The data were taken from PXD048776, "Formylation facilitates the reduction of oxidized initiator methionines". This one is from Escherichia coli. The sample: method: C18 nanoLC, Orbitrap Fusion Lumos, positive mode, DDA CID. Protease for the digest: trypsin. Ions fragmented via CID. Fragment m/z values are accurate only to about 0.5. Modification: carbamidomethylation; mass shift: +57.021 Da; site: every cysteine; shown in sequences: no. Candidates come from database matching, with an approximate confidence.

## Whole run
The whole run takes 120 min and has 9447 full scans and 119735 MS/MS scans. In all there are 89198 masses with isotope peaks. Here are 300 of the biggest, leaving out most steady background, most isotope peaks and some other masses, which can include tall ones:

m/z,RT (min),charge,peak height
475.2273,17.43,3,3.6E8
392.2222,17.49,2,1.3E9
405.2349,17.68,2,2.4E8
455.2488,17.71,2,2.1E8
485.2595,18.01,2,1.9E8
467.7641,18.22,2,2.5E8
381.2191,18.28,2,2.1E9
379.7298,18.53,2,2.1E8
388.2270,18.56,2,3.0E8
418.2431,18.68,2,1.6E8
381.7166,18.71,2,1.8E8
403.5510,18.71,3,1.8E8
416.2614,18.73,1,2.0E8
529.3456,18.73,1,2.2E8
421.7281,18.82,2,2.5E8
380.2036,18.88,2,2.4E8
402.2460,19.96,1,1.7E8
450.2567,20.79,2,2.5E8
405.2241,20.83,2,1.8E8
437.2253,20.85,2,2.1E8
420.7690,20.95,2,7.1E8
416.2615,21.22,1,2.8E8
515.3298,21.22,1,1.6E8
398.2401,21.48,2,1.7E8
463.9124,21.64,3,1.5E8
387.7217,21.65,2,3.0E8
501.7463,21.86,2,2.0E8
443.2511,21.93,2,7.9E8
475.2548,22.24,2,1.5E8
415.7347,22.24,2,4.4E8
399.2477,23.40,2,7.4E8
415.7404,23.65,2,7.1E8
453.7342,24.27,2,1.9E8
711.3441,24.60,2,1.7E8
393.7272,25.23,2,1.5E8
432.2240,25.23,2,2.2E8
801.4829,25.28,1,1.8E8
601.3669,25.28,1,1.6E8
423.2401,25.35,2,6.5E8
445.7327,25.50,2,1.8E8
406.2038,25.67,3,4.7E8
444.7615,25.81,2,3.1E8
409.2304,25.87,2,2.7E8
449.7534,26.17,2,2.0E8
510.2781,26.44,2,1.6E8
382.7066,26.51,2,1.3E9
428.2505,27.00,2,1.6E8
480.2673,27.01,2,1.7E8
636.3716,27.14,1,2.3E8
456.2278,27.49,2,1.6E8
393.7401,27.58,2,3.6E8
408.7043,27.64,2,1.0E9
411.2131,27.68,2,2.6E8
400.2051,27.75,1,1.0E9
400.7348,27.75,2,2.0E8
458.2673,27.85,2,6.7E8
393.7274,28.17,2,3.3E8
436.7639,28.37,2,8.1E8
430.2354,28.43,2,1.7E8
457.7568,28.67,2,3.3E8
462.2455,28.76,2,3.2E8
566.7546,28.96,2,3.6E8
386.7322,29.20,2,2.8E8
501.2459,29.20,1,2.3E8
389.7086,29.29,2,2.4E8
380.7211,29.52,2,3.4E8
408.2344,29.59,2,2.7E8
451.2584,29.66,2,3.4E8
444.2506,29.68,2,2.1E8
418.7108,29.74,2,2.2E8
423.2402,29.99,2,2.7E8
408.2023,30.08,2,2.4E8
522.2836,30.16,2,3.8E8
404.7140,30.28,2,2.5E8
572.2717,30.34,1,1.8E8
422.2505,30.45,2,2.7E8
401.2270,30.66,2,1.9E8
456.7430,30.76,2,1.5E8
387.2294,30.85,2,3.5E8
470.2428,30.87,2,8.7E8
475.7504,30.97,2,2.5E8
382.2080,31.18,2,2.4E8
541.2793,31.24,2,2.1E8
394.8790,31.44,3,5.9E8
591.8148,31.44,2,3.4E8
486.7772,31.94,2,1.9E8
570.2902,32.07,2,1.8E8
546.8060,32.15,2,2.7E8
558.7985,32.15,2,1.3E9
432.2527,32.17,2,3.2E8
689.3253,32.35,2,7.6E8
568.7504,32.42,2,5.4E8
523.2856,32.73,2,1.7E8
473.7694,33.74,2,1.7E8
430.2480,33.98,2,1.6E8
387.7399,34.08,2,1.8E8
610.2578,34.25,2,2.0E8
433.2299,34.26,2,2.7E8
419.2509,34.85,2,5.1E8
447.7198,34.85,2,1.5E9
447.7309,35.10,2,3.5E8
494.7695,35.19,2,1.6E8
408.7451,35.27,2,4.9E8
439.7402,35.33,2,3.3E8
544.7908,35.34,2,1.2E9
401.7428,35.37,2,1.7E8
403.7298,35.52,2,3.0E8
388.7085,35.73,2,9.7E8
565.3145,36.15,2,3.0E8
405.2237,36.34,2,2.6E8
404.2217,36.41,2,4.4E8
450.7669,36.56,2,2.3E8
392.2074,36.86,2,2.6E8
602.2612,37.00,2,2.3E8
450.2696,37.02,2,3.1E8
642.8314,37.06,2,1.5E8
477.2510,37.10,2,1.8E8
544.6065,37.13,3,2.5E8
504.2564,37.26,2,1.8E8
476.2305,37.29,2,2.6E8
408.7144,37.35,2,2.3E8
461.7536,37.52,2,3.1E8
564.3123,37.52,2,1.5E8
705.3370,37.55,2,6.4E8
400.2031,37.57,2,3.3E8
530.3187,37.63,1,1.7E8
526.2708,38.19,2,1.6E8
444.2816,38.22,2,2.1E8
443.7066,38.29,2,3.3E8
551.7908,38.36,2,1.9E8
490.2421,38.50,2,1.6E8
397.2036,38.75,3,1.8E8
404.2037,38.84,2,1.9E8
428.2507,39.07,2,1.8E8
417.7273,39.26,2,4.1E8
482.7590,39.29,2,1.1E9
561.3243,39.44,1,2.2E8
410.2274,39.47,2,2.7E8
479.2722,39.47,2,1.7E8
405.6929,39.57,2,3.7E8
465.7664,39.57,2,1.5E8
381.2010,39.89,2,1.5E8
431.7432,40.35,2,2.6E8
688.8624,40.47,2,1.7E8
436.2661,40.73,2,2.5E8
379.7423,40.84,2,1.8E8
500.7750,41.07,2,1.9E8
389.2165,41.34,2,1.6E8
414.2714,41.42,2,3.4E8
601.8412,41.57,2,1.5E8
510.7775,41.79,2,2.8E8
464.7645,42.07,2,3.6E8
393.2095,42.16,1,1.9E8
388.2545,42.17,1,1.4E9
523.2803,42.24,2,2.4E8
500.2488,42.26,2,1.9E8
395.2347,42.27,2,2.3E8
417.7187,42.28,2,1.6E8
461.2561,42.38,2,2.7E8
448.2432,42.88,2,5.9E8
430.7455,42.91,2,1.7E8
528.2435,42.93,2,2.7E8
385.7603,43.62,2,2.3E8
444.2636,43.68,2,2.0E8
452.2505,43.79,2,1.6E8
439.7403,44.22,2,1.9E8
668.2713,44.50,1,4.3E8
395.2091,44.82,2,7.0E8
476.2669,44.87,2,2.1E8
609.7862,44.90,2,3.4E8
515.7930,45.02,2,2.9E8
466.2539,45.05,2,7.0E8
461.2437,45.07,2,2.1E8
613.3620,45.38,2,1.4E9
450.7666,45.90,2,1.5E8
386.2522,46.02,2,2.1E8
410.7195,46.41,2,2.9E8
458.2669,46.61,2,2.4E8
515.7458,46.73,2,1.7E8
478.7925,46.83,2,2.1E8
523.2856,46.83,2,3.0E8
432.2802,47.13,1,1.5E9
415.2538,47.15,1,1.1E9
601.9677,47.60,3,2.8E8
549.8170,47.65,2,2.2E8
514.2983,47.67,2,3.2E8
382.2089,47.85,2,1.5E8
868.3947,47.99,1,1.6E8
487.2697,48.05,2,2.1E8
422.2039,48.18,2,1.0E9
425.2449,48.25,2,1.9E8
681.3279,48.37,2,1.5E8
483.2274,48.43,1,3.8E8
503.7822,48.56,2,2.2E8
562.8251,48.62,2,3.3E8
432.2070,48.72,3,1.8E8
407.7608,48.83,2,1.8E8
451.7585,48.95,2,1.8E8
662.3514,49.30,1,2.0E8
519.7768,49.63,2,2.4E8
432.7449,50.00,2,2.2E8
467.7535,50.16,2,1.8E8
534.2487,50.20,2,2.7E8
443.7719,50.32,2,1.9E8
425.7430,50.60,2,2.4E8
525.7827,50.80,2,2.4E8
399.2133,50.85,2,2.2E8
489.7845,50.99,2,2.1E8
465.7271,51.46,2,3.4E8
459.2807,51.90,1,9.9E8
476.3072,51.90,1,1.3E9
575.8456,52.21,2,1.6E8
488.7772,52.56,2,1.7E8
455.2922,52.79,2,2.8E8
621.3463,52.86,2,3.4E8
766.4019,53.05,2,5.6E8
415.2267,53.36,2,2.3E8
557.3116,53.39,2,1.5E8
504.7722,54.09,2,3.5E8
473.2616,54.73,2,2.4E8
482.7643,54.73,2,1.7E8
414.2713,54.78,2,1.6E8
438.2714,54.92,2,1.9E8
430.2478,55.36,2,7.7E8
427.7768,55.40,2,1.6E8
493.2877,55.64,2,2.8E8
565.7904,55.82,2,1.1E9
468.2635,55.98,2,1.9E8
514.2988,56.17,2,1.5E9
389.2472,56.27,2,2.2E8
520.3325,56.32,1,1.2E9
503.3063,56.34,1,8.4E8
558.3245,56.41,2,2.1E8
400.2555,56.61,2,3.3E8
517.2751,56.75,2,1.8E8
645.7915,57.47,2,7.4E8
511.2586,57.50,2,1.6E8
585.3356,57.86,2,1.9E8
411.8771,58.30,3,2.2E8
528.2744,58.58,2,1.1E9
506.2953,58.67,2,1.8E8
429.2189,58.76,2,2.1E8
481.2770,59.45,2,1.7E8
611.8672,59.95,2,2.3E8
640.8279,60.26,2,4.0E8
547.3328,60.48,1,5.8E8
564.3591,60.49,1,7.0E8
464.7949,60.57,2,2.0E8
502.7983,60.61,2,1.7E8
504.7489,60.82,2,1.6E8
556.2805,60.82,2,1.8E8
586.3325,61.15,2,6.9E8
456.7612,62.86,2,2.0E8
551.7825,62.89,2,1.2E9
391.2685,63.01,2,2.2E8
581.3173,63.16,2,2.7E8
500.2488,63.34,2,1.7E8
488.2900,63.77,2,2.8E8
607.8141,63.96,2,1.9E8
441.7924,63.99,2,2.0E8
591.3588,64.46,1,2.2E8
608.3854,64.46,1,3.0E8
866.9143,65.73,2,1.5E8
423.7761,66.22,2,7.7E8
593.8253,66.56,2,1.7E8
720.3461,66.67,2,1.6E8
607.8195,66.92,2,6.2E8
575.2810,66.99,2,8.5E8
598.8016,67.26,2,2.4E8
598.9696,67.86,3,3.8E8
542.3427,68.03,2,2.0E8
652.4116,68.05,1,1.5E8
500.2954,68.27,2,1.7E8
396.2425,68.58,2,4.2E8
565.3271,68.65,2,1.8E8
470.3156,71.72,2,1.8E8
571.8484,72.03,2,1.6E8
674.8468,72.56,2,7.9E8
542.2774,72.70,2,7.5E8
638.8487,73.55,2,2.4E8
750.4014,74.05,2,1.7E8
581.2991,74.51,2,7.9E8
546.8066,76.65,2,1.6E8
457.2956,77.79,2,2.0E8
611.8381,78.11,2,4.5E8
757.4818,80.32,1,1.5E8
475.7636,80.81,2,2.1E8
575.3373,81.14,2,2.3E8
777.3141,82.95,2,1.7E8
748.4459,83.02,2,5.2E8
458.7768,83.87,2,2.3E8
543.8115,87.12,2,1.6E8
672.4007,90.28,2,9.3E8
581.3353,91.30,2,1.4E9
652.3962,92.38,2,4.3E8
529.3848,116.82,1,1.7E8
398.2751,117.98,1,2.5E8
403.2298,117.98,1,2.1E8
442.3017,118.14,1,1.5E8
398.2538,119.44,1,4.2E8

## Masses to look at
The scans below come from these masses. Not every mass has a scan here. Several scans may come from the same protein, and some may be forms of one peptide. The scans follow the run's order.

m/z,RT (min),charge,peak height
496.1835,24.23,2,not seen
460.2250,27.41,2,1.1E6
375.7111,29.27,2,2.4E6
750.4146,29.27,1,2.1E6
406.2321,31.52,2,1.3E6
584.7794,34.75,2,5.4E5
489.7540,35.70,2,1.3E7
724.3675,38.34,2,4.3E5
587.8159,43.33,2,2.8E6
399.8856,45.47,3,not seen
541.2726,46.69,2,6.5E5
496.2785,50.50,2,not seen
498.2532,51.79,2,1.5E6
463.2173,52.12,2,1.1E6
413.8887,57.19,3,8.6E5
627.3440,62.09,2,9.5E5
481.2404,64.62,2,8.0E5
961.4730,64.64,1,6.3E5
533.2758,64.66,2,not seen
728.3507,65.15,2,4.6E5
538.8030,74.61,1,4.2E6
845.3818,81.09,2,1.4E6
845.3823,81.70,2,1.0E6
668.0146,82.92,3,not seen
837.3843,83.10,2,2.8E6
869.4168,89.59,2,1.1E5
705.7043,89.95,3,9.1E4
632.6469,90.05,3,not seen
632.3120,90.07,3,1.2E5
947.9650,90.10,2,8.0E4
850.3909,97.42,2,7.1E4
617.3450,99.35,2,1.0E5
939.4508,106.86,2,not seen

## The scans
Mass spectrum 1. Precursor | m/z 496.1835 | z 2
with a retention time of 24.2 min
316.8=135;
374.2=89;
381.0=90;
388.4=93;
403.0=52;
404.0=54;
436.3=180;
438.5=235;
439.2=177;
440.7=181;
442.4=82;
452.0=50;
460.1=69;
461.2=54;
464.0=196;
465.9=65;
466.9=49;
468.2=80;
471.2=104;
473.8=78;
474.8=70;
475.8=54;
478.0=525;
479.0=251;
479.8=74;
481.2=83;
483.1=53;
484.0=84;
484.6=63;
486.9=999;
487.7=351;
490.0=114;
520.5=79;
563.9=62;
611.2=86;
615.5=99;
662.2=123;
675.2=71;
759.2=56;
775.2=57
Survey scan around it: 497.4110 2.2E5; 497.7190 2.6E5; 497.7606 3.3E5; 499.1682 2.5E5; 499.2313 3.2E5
Ions assigned:
381.0 b3
464.0 y4
486.9 prec-H2O(2+)
611.2 y5
Rank 1: CGM(+31.99)FSSDR
Confidence: 25%

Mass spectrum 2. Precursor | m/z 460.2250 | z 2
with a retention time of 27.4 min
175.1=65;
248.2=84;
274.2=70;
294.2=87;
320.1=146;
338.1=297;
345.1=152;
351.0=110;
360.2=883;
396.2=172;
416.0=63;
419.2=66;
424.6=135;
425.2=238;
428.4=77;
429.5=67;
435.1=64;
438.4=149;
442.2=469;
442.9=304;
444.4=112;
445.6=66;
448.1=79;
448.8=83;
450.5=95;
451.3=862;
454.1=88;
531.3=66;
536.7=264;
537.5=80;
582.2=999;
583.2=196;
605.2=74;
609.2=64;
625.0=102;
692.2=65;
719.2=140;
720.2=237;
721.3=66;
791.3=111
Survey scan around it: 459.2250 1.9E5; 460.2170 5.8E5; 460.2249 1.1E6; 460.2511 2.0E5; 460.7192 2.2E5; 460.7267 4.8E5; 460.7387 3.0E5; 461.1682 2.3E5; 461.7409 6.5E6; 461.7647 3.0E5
Ions assigned:
175.1 y1
320.1 b3-H2O or y2-H2O
338.1 b3 or y2
360.2 y5(2+)
424.6 y6(2+)
435.1 b4
451.3 prec-H2O(2+)
582.2 y4
583.2 y4 isotope
719.2 y5
Rank 1: AEHPFYR
Confidence: 99%

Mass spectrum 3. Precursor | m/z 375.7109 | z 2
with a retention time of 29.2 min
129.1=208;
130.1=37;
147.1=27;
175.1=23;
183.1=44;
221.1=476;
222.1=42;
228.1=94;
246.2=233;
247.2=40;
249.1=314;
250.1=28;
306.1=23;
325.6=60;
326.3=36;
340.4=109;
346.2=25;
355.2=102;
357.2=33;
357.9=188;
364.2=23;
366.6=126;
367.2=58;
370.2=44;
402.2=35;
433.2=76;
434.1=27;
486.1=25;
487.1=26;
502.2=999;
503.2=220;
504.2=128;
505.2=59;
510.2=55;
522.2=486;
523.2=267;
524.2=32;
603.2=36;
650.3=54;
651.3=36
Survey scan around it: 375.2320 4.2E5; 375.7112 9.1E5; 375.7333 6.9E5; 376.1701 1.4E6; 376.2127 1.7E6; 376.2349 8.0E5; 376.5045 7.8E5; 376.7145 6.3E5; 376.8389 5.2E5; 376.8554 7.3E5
Ions assigned:
129.1 y1-H2O
147.1 y1
221.1 a2
249.1 b2
306.1 b3
346.2 y3
366.6 prec-H2O(2+)
502.2 y5
503.2 y5 isotope
Rank 1: TFGVQAK
Confidence: 90%

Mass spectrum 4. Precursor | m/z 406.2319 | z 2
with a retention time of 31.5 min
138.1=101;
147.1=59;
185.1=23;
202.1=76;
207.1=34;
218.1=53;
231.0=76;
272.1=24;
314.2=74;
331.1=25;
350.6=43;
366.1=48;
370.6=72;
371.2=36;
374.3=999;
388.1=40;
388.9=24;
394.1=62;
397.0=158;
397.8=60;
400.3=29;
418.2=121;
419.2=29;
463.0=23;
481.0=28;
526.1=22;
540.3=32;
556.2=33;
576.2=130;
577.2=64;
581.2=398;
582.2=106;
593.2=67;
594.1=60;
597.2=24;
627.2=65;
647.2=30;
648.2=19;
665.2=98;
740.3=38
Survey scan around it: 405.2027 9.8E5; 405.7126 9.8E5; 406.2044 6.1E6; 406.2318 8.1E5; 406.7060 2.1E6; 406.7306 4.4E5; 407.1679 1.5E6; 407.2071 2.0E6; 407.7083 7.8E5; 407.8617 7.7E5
Ions assigned:
185.1 b2
272.1 y2
397.0 prec-H2O(2+)
540.3 b5
556.2 y4
627.2 y5
740.3 y6
Rank 1: ALAFHPR
Confidence: 90%

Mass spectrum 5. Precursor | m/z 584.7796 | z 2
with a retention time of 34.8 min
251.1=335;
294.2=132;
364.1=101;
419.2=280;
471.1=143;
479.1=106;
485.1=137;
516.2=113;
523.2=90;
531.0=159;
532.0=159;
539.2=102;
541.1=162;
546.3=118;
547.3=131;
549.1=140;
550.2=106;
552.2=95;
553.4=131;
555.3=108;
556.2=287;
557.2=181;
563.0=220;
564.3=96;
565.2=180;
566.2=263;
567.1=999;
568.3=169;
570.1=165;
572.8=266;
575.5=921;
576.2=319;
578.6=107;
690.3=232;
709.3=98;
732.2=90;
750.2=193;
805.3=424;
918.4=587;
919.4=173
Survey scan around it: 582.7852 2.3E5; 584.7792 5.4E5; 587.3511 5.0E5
Ions assigned:
251.1 b2
364.1 b3
419.2 y5
479.1 b4
552.2 a5
575.5 prec-H2O(2+)
690.3 y8
732.2 b7-H2O
750.2 b7
805.3 y9
918.4 y10
919.4 y10 isotope
Rank 1: SM(+31.99)IDTGIGGTGK
Confidence: 90%

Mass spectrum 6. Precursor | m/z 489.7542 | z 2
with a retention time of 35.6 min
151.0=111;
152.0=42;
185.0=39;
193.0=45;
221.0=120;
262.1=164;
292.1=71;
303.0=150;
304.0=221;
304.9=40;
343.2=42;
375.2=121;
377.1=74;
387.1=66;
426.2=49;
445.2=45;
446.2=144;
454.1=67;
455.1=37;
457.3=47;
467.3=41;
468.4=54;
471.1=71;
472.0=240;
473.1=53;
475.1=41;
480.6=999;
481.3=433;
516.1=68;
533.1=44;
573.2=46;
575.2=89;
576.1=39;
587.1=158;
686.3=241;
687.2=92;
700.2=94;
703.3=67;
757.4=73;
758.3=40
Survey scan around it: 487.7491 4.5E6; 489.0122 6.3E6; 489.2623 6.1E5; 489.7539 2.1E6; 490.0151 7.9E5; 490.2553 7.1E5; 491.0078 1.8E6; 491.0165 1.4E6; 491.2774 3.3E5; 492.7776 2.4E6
Ions assigned:
262.1 y2
375.2 y3
387.1 b3-NH3
446.2 y4
480.6 prec-H2O(2+)
516.1 b4-NH3
533.1 b4
575.2 y5
576.1 y5 isotope
587.1 b5-NH3
686.3 y6-NH3
687.2 y6-NH3 isotope
700.2 b6-NH3
703.3 y6
Rank 1: QFQEALSR
Confidence: 99%

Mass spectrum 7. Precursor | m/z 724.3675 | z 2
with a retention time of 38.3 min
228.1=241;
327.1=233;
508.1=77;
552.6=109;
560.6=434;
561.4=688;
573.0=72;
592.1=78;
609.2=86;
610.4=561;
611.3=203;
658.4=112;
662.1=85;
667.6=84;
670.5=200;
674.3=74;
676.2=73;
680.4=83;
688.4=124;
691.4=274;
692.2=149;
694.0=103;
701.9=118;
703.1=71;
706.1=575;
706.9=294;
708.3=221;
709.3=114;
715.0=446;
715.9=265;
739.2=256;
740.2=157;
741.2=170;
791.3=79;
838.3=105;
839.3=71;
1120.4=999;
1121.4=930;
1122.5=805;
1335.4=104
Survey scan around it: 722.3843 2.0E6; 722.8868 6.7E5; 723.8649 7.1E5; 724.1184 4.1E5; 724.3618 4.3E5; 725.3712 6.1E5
Ions assigned:
228.1 b2
327.1 b3
560.6 y10(2+)
592.1 b6-NH3
609.2 b6
610.4 y11(2+)
658.4 y12-H2O(2+)
708.3 b7
709.3 b7 isotope
715.0 prec-H2O(2+)
739.2 y6
740.2 y6 isotope
838.3 y7
839.3 y7 isotope
1120.4 y10
Rank 1: LNVPANVSTEQM(+15.99)K picked at isotope +1
Confidence: 85%

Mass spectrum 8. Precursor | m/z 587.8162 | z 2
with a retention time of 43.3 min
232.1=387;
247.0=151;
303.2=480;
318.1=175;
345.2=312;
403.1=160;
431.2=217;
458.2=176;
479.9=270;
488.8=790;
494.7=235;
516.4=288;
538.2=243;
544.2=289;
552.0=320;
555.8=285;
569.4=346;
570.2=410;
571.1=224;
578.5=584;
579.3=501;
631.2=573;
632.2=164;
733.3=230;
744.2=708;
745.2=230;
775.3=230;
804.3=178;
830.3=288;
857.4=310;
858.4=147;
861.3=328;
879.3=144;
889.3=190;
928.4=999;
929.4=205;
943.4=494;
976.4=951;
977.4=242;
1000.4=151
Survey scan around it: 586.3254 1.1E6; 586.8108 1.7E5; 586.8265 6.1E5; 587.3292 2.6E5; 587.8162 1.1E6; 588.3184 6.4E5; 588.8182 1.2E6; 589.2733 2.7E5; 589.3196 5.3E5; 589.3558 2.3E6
Ions assigned:
247.0 b2
318.1 b3
403.1 a4
431.2 b4
538.2 y10(2+)
544.2 b5
578.5 prec-H2O(2+)
631.2 y6
632.2 y6 isotope
744.2 y7
745.2 y7 isotope
830.3 a8
857.4 y8
928.4 y9
929.4 b9
1000.4 b10
Rank 1: VM(+15.99)ALINEAAAR
Confidence: 99%

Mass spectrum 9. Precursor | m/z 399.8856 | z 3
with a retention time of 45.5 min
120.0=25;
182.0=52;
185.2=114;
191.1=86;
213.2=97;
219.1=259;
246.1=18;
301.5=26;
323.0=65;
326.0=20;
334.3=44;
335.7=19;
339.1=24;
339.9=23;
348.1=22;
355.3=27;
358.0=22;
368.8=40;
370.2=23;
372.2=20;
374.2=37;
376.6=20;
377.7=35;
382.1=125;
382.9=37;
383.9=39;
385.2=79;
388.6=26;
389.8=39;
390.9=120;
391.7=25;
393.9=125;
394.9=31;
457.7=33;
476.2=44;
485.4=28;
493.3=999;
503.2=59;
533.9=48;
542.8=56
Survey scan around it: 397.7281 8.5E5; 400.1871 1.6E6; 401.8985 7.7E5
Ions assigned:
246.1 y2
374.2 y3
382.1 b3
382.9 b3 isotope
393.9 prec-H2O(3+)
533.9 y9(2+)
Rank 1: MLHLTVEQAR
Confidence: 90%

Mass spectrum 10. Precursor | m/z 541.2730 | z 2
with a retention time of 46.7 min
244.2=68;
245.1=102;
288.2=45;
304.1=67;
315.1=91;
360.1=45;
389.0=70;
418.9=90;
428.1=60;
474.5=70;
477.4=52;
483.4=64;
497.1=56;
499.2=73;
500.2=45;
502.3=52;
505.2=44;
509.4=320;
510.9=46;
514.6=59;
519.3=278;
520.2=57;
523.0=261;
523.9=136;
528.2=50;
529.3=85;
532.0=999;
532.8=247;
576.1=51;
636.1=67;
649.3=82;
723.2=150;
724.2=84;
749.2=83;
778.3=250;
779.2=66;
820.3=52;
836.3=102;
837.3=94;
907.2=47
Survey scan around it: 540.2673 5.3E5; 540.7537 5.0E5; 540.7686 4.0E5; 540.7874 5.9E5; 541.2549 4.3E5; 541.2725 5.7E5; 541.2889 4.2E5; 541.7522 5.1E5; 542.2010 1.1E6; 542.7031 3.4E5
Ions assigned:
288.2 y2
304.1 b3
502.3 y4
532.0 prec-H2O(2+)
649.3 y5
778.3 y6
779.2 y6 isotope
907.2 b8
Rank 1: M(+15.99)GVEM(+15.99)TLLR
Confidence: 98%

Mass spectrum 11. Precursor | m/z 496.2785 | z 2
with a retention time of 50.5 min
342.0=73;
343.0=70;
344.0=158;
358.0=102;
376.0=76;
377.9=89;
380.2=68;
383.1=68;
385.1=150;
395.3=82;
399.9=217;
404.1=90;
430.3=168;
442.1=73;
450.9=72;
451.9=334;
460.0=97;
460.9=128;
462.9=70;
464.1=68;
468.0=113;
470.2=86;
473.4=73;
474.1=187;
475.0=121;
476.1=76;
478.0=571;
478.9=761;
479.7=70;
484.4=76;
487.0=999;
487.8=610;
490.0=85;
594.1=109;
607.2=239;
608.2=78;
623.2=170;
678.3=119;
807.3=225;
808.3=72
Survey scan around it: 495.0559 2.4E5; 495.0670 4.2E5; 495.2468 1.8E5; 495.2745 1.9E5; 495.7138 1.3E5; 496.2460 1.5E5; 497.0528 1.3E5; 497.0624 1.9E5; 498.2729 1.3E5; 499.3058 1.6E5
Ions assigned:
385.1 b4
404.1 y7(2+)
487.0 prec-H2O(2+)
607.2 y5
608.2 y5 isotope
678.3 y6
807.3 y7
808.3 y7 isotope
Rank 1: LAEALSM(+15.99)LK
Confidence: 90%

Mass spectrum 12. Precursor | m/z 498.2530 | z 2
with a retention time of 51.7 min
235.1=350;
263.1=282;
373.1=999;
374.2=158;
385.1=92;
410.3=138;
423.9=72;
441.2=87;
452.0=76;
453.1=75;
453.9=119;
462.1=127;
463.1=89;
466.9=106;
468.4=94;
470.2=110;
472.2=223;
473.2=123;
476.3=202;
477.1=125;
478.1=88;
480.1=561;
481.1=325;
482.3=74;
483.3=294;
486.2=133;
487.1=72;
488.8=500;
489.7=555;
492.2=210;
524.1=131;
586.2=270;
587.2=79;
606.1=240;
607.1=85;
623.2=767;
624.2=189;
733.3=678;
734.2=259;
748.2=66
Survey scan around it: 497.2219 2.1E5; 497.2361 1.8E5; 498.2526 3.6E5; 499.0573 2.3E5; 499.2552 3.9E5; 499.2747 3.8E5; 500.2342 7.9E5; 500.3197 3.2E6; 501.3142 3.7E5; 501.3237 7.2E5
Ions assigned:
235.1 a2
263.1 b2
373.1 y3
374.2 y3 isotope
472.2 y4
488.8 prec-H2O(2+)
524.1 b4
586.2 y5
587.2 y5 isotope
606.1 b5-NH3
607.1 b5-NH3 isotope
623.2 b5
624.2 b5 isotope
733.3 y6
734.2 y6 isotope
Rank 1: M(+31.99)VFNVPTR
Confidence: 90%

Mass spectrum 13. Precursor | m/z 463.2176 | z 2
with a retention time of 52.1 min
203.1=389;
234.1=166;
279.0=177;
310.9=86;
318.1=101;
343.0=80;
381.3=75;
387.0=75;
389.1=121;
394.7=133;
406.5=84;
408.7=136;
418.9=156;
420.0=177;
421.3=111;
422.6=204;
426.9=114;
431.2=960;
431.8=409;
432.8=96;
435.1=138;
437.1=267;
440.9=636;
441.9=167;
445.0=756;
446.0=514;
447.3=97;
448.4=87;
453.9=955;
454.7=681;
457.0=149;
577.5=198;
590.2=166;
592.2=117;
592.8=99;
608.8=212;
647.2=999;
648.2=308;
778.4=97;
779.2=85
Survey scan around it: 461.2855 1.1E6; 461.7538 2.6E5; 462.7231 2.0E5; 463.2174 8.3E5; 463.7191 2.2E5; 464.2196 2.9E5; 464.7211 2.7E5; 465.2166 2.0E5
Ions assigned:
234.1 y2
279.0 b2
318.1 b3-H2O
420.0 y3
453.9 prec-H2O(2+)
590.2 y5
647.2 y6
648.2 y6 isotope
778.4 y7
Rank 1: M(+15.99)MGGLWSK
Confidence: 80%
Other contenders: MM(+15.99)GGLWSK (20%)
Same sequence; the site is what is uncertain.

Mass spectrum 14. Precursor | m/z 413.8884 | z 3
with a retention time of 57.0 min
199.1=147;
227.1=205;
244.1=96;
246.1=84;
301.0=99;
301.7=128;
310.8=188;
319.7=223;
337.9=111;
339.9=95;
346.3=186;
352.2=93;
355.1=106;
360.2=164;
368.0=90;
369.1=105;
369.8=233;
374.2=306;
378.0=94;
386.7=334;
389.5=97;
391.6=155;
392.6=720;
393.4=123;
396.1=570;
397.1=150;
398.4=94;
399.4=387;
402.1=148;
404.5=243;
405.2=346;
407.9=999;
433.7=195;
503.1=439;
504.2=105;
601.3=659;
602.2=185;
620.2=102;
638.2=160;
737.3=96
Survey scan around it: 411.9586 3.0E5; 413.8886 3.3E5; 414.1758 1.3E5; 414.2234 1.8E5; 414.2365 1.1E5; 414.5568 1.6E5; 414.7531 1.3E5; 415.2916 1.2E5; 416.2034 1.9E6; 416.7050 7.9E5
Ions assigned:
246.1 y2
301.7 y5(2+)
310.8 b5-H2O(2+)
319.7 b5(2+)
352.2 y6(2+)
369.1 b6(2+)
374.2 y3
396.1 a3
407.9 prec-H2O(3+)
433.7 b7(2+)
503.1 y4
504.2 y4 isotope
638.2 b5
737.3 b6
Rank 1: (+26.02)-M(+15.99)LHLTVEQAR
Confidence: 35%

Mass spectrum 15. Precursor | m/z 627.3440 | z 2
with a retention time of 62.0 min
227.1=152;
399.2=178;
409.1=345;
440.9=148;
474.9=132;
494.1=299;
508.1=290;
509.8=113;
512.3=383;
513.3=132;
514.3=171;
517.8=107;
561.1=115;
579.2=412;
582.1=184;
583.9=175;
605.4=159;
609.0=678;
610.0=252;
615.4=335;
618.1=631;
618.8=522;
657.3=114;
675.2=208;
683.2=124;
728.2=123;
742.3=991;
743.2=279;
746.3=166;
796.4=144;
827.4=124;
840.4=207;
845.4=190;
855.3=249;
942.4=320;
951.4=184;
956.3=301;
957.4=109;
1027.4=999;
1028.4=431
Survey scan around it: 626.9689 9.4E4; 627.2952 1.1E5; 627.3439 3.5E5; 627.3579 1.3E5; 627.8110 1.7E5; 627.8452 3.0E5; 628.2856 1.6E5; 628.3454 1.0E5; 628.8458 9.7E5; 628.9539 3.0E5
Ions assigned:
227.1 b2
399.2 b4
409.1 y3
508.1 y4
512.3 b5
513.3 b5 isotope
514.3 y9(2+)
579.2 y5
618.1 prec-H2O(2+)
657.3 b6-H2O
675.2 b6
742.3 y6
743.2 y6 isotope
746.3 b7
827.4 b8-H2O
845.4 b8
855.3 y7
956.3 y8
957.4 y8 isotope
1027.4 y9
1028.4 y9 isotope
Rank 1: IIATLYAVM(+15.99)DK
Confidence: 99%

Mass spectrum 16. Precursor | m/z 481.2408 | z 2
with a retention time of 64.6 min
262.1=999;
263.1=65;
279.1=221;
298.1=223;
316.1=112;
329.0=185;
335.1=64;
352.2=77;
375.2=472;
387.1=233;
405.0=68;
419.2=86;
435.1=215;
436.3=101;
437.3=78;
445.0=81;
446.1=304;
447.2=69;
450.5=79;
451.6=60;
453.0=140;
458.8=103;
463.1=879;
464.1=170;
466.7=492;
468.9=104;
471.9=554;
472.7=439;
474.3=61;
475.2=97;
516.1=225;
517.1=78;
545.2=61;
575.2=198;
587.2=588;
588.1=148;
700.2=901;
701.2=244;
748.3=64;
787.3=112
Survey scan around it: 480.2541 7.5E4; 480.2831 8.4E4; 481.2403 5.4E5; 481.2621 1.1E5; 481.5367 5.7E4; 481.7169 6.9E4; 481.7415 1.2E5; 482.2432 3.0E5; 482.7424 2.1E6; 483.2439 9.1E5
Relative to scan 6, the neutral mass is about 17.03 Da lighter. The peaks in common include that scan's y2, y3, y4 and y5. Shifted by that mass: that scan's b4 to 516.1.
Ions assigned:
262.1 y2
352.2 y6(2+)
375.2 y3
387.1 b3
446.1 y4
447.2 y4 isotope
471.9 prec-H2O(2+)
516.1 b4
517.1 b4 isotope
575.2 y5
587.2 b5
588.1 b5 isotope
700.2 b6
701.2 b6 isotope
787.3 b7
Rank 1: (-17.03)-QFQEALSR
Confidence: 99%

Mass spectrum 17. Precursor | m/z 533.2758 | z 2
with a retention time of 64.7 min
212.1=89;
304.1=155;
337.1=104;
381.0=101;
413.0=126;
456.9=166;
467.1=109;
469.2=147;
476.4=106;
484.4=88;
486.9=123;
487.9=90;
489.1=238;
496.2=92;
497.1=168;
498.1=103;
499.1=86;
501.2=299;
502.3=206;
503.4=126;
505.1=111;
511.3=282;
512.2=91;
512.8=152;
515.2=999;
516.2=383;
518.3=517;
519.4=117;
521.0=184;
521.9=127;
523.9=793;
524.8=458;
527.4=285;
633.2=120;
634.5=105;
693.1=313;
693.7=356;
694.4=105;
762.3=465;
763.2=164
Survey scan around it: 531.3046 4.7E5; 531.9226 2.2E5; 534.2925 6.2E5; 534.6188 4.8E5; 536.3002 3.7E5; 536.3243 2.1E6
Against scan 10, the neutral mass is about 15.99 Da lighter. The peaks in common include scan 10's b3. Shifted by that mass: scan 10's y5 to 633.2, y6 to 762.3.
Ions assigned:
304.1 b3
523.9 prec-H2O(2+)
633.2 y5
762.3 y6
763.2 y6 isotope
Rank 1: M(+15.99)GVEMTLLR
Confidence: 90%

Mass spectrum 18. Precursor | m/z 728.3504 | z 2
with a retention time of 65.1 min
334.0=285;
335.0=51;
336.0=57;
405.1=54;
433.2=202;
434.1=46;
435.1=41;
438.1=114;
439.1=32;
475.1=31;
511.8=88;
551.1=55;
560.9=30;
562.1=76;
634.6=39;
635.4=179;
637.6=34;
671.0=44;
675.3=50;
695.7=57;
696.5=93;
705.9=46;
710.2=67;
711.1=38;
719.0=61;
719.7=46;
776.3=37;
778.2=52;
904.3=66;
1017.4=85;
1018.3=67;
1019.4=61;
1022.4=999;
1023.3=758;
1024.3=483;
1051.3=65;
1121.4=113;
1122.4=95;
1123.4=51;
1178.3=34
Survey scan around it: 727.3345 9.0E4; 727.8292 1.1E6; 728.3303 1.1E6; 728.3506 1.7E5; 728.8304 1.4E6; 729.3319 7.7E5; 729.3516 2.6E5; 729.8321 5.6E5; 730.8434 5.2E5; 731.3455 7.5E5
Ions assigned:
405.1 b4
475.1 y4
562.1 y5
675.3 y6
776.3 y7
904.3 y8
1051.3 y9
Rank 1: YGALM(+15.99)QTISGVHY
Confidence: 90%

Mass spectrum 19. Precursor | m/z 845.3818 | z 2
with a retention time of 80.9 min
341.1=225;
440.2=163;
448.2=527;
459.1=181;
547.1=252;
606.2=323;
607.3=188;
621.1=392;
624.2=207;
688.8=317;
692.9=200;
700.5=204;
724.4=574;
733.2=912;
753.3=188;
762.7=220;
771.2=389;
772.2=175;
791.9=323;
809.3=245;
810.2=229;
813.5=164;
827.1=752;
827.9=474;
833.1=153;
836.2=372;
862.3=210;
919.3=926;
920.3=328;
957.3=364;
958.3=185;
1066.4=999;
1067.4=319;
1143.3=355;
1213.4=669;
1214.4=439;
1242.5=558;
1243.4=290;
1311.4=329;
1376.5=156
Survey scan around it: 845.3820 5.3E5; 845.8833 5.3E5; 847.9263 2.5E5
Ions assigned:
448.2 y3
459.1 b4-H2O
547.1 y4
606.2 b5-H2O
624.2 b5
688.8 y11(2+)
724.4 y12(2+)
733.2 y6
753.3 b6-H2O
771.2 b6
772.2 b6 isotope
836.2 prec-H2O(2+)
862.3 y7
919.3 y8
920.3 y8 isotope
957.3 b8
958.3 b8 isotope
1066.4 y9
1067.4 y9 isotope
1143.3 b10
1213.4 y10
1214.4 y10 isotope
1242.5 b11
1243.4 b11 isotope
1376.5 y11
Rank 1: EIAYFFGEGEVCP(+15.99)R
Confidence: 75%

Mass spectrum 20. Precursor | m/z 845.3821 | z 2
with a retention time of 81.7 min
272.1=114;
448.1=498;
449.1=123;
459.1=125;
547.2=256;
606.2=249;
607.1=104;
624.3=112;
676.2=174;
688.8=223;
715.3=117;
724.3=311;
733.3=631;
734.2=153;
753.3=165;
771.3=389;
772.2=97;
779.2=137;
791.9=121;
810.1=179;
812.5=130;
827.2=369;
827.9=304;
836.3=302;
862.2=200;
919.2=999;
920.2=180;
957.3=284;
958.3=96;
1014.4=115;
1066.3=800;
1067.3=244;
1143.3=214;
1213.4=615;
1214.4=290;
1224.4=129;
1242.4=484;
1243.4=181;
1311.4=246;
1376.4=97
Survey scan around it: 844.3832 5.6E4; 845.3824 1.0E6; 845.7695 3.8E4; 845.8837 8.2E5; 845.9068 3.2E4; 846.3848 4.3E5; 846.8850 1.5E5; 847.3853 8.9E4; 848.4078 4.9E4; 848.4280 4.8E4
Ions assigned:
448.1 y3
459.1 b4-H2O
547.2 y4
606.2 b5-H2O
607.1 b5-H2O isotope
624.3 b5
676.2 y5
688.8 y11(2+)
715.3 y6-H2O or y12-H2O(2+)
724.3 y12(2+)
733.3 y6
734.2 y6 isotope
753.3 b6-H2O
771.3 b6
772.2 b6 isotope
836.3 prec-H2O(2+)
862.2 y7
919.2 y8
920.2 y8 isotope
957.3 b8
958.3 b8 isotope
1014.4 b9
1066.3 y9
1067.3 y9 isotope
1143.3 b10
1213.4 y10
1214.4 y10 isotope
1224.4 b11-H2O
1242.4 b11
1243.4 b11 isotope
1376.4 y11
Rank 1: EIAYFFGEGEVCP(+15.99)R
Confidence: 75%

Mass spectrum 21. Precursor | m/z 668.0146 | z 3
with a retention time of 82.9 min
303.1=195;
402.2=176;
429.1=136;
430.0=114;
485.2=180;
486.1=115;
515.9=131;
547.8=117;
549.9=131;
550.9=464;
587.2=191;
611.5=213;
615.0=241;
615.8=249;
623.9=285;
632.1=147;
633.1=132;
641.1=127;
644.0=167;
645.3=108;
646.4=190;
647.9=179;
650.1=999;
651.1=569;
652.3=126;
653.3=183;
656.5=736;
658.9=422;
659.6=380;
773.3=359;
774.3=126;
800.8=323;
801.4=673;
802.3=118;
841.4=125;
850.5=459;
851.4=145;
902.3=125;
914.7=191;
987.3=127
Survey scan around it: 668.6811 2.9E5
Ions assigned:
303.1 y2
402.2 y3
485.2 b10-H2O(2+)
550.9 b11(2+)
587.2 y5
615.8 b12(2+)
644.0 b13(2+)
773.3 y7
774.3 y7 isotope
800.8 b16(2+)
841.4 b17-H2O(2+)
850.5 b17(2+)
902.3 y8
914.7 b18(2+)
987.3 b10
Rank 1: M(+15.99)TSGPIVVSVLEGENAVQR
Confidence: 85%

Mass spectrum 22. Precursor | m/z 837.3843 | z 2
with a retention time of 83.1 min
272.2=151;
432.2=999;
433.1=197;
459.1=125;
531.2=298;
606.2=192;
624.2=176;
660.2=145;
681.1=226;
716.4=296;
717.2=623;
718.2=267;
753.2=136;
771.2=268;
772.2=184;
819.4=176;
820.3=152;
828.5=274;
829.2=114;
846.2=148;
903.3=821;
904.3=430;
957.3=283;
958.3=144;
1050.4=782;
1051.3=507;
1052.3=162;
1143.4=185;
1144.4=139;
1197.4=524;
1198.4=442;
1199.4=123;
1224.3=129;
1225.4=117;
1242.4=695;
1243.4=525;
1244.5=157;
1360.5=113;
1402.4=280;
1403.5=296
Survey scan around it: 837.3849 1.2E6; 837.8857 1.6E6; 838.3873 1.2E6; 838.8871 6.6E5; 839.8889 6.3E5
Ions assigned:
272.2 y2
432.2 y3
433.1 y3 isotope
459.1 b4-H2O
531.2 y4
606.2 b5-H2O
624.2 b5
660.2 y5
716.4 y12(2+)
717.2 y6
718.2 y6 isotope
753.2 b6-H2O
771.2 b6
828.5 prec-H2O(2+)
829.2 y7-NH3
846.2 y7
903.3 y8
904.3 y8 isotope
957.3 b8
958.3 b8 isotope
1050.4 y9
1051.3 y9 isotope
1143.4 b10
1144.4 b10 isotope
1197.4 y10
1198.4 y10 isotope
1242.4 b11
1243.4 b11 isotope
1360.5 y11
1402.4 b12
1403.5 b12 isotope
Rank 1: EIAYFFGEGEVCPR
Confidence: 99%

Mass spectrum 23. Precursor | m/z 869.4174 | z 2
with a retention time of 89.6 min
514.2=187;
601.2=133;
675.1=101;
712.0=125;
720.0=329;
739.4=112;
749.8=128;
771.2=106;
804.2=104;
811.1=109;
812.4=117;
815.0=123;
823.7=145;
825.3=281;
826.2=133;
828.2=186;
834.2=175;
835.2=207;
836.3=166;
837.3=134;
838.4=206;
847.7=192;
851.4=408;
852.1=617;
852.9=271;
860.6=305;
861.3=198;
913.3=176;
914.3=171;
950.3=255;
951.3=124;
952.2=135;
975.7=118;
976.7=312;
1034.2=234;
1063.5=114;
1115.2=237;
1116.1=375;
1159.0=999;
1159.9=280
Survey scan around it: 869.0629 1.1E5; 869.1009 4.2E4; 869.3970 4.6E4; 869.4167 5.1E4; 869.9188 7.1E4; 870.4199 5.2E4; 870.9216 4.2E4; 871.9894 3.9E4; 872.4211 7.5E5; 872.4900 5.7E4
Ions assigned:
514.2 y4
601.2 y5
675.1 b5
720.0 y12(2+)
771.2 b6-NH3
835.2 y7
860.6 prec-H2O(2+)
950.3 y8
951.3 y8 isotope
1063.5 y9
Rank 1: WLFNNLDSM(+15.99)SPELR
Confidence: 90%

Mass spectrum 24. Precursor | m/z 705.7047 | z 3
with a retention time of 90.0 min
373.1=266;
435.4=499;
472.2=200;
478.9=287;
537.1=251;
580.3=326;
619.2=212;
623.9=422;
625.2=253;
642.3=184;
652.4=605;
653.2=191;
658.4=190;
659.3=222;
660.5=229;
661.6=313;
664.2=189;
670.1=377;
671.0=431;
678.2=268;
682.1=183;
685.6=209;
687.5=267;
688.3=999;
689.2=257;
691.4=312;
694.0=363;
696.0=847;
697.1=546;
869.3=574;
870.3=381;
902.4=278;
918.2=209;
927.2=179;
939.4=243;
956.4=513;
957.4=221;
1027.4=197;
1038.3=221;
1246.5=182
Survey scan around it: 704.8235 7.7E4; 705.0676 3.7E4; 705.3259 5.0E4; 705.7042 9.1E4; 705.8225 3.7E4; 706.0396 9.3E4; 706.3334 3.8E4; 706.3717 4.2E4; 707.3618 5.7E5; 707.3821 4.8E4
Ions assigned:
435.4 y7(2+)
478.9 y8(2+)
580.3 b10(2+)
623.9 b11(2+)
642.3 y5-NH3
659.3 y5
664.2 y11(2+)
869.3 y7
902.4 b8
927.2 y16(2+)
939.4 y8-NH3
956.4 y8
957.4 y8 isotope
1027.4 y9
1246.5 b11
Rank 1: YVIANNNLWASPLDQQLR
Confidence: 90%

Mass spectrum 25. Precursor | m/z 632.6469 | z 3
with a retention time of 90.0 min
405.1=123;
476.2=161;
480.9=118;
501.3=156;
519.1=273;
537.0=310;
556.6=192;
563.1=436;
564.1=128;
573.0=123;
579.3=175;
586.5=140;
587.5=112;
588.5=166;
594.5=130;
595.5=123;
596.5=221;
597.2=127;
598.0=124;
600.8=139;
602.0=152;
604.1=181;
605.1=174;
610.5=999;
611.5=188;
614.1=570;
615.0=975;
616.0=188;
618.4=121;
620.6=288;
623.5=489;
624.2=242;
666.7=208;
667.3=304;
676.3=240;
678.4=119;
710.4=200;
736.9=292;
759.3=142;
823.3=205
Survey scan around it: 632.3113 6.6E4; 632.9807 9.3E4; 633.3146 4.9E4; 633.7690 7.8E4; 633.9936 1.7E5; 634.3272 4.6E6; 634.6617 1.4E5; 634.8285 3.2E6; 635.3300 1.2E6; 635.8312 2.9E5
Ions assigned:
405.1 y3
476.2 y4
501.3 b9(2+)
537.0 b10(2+)
563.1 y5
564.1 y5 isotope
610.5 b11(2+)
667.3 b12(2+)
676.3 y6
710.4 b13(2+)
823.3 y7
Rank 1: QAQINGLEM(+15.99)AFLSAEEK picked at isotope +1
Confidence: 90%

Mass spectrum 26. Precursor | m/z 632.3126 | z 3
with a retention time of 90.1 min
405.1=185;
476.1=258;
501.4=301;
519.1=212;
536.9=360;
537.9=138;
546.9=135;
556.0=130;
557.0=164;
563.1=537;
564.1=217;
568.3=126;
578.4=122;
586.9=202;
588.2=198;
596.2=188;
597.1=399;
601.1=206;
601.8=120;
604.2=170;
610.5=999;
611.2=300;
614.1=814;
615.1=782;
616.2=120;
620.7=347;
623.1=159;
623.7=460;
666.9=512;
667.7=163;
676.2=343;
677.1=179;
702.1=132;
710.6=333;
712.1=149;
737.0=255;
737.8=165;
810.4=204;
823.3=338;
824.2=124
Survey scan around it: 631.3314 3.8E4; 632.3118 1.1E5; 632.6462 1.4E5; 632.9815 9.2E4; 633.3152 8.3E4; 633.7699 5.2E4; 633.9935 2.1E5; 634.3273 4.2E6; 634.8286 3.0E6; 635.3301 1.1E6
Ions assigned:
405.1 y3
476.1 y4
501.4 b9(2+)
536.9 b10(2+)
563.1 y5
564.1 y5 isotope
610.5 b11(2+)
666.9 b12(2+)
676.2 y6
677.1 y6 isotope
710.6 b13(2+)
810.4 b15(2+)
823.3 y7
824.2 y7 isotope
Rank 1: QAQINGLEM(+15.99)AFLSAEEK
Confidence: 90%

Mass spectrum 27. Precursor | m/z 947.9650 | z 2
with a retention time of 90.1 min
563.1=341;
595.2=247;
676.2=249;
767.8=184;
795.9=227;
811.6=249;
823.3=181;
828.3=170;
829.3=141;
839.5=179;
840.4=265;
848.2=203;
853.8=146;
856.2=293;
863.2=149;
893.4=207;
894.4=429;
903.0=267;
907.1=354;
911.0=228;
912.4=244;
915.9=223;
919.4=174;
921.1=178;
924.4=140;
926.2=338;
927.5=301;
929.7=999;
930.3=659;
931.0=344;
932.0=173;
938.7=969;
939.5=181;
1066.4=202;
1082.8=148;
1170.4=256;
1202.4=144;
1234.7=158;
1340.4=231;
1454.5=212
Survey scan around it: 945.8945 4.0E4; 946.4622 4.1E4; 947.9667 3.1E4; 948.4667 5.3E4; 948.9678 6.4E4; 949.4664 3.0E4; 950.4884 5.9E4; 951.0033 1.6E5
The same neutral mass as scan 26, at another charge and at about the same time. Recurring here: that scan's y5, y6 and y7.
Ions assigned:
563.1 y5
595.2 b6-NH3
676.2 y6
823.3 y7
839.5 y15-H2O(2+)
894.4 y8
938.7 prec-H2O(2+)
1170.4 y10
1202.4 b11-NH3
1454.5 y13
Rank 1: QAQINGLEM(+15.99)AFLSAEEK
Confidence: 99%

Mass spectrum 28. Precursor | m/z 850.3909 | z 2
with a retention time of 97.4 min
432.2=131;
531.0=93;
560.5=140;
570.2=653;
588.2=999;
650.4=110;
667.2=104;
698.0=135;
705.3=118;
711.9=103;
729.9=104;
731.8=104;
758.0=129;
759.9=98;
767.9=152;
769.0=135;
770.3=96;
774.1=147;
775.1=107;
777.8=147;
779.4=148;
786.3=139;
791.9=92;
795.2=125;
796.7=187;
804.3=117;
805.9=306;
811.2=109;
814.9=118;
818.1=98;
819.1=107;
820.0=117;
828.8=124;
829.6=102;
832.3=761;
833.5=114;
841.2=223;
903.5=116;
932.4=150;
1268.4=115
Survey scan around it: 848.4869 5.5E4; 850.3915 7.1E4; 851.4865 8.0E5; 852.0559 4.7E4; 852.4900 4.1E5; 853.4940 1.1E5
Ions assigned:
432.2 y3
650.4 b5
779.4 b6-H2O
841.2 prec-H2O(2+)
903.5 y8
1268.4 b11
Rank 1: (+26.02)-EIAYFFGEGEVCPR
Confidence: 35%

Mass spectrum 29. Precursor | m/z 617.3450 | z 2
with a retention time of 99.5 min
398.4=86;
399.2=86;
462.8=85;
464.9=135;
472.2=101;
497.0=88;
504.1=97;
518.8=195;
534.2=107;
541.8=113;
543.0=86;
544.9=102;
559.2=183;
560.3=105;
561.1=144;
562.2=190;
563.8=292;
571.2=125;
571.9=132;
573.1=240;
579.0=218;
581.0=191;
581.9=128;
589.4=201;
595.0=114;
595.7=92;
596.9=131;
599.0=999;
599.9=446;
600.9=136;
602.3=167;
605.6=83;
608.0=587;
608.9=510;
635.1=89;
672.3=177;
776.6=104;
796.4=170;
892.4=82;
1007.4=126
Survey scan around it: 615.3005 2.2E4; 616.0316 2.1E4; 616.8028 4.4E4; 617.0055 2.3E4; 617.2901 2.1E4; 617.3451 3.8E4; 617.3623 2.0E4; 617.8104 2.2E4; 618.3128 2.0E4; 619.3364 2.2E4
Ions assigned:
399.2 b4
472.2 y4
559.2 y5
562.2 b5
608.0 prec-H2O(2+)
672.3 y6
892.4 y8
1007.4 y9
Rank 1: (+26.02)-ISDGYISALLR
Confidence: 80%

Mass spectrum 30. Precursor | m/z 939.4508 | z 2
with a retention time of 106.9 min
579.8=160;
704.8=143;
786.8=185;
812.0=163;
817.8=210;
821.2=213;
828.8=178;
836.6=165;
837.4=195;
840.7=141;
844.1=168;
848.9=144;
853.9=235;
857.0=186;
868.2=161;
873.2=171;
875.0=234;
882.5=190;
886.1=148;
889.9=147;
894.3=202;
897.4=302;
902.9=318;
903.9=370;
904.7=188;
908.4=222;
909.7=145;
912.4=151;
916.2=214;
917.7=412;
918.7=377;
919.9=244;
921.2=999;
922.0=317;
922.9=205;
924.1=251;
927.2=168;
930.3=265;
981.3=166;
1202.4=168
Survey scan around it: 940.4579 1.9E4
Ions assigned:
837.4 b8
894.3 y8
1202.4 b11
Rank 1: (-17.03)-QAQINGLEM(+15.99)AFLSAEEK
Confidence: 90%

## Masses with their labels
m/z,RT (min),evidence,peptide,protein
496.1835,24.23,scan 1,CGM(+31.99)FSSDR (only a guess),"malP, if the peptide is right"
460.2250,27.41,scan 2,AEHPFYR,dmsD
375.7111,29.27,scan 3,TFGVQAK,add
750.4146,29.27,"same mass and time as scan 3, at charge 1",TFGVQAK,add
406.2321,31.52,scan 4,ALAFHPR,dnaX
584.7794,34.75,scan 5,SM(+31.99)IDTGIGGTGK,gshA
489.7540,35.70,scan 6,QFQEALSR,malP
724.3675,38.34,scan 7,LNVPANVSTEQM(+15.99)K picked at isotope +1,dsbG
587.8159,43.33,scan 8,VM(+15.99)ALINEAAAR,dnaX
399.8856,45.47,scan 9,MLHLTVEQAR,ndk
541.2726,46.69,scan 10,M(+15.99)GVEM(+15.99)TLLR,dnaX
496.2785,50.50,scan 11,LAEALSM(+15.99)LK,dnaX
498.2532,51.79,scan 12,M(+31.99)VFNVPTR,pepA
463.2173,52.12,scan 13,M(+15.99)MGGLWSK (site uncertain),nuoM
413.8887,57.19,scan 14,(+26.02)-M(+15.99)LHLTVEQAR (only a guess),"ndk, if the peptide is right"
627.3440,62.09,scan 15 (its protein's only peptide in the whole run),IIATLYAVM(+15.99)DK,ybgE (rests on one peptide)
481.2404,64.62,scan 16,(-17.03)-QFQEALSR,malP
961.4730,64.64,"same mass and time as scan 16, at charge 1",(-17.03)-QFQEALSR,malP
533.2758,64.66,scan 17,M(+15.99)GVEMTLLR,dnaX
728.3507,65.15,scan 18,YGALM(+15.99)QTISGVHY,gshA
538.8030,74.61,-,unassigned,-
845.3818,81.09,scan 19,EIAYFFGEGEVCP(+15.99)R (uncertain),"ndk, if the peptide is right"
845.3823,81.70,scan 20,EIAYFFGEGEVCP(+15.99)R (uncertain),"ndk, if the peptide is right"
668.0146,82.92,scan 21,M(+15.99)TSGPIVVSVLEGENAVQR,ndk
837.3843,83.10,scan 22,EIAYFFGEGEVCPR,ndk
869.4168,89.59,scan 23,WLFNNLDSM(+15.99)SPELR,exoX
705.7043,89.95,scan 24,YVIANNNLWASPLDQQLR,pqiC
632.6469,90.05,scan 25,QAQINGLEM(+15.99)AFLSAEEK picked at isotope +1,add
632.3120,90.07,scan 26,QAQINGLEM(+15.99)AFLSAEEK,add
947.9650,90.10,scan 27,QAQINGLEM(+15.99)AFLSAEEK,add
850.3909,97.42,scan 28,(+26.02)-EIAYFFGEGEVCPR (only a guess),"ndk, if the peptide is right"
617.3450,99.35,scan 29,(+26.02)-ISDGYISALLR (uncertain),"pepA, if the peptide is right"
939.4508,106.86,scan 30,(-17.03)-QAQINGLEM(+15.99)AFLSAEEK,add

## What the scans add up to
- Scans 3, 25, 26, 27 and 30: 2 peptides of Adenosine deaminase (add, P22333). These scans cover residues 129-135 and 307-323 of its 333 residues.
- Scans 4, 8, 10, 11 and 17: 4 peptides of DNA polymerase III subunit tau (dnaX, P06710). These scans cover residues 264-274, 347-362 and 572-580 of its 643 residues.
- Scans 5 and 18: 2 peptides of Glutamate--cysteine ligase (gshA, Q8X900). These scans cover residues 139-151 and 454-465 of its 518 residues.
- Scans 9, 21 and 22: 3 peptides of Nucleoside diphosphate kinase (ndk, P0A764). These scans cover residues 39-48, 67-85 and 128-141 of its 143 residues. Scans 14, 19, 20 and 28 may belong here too.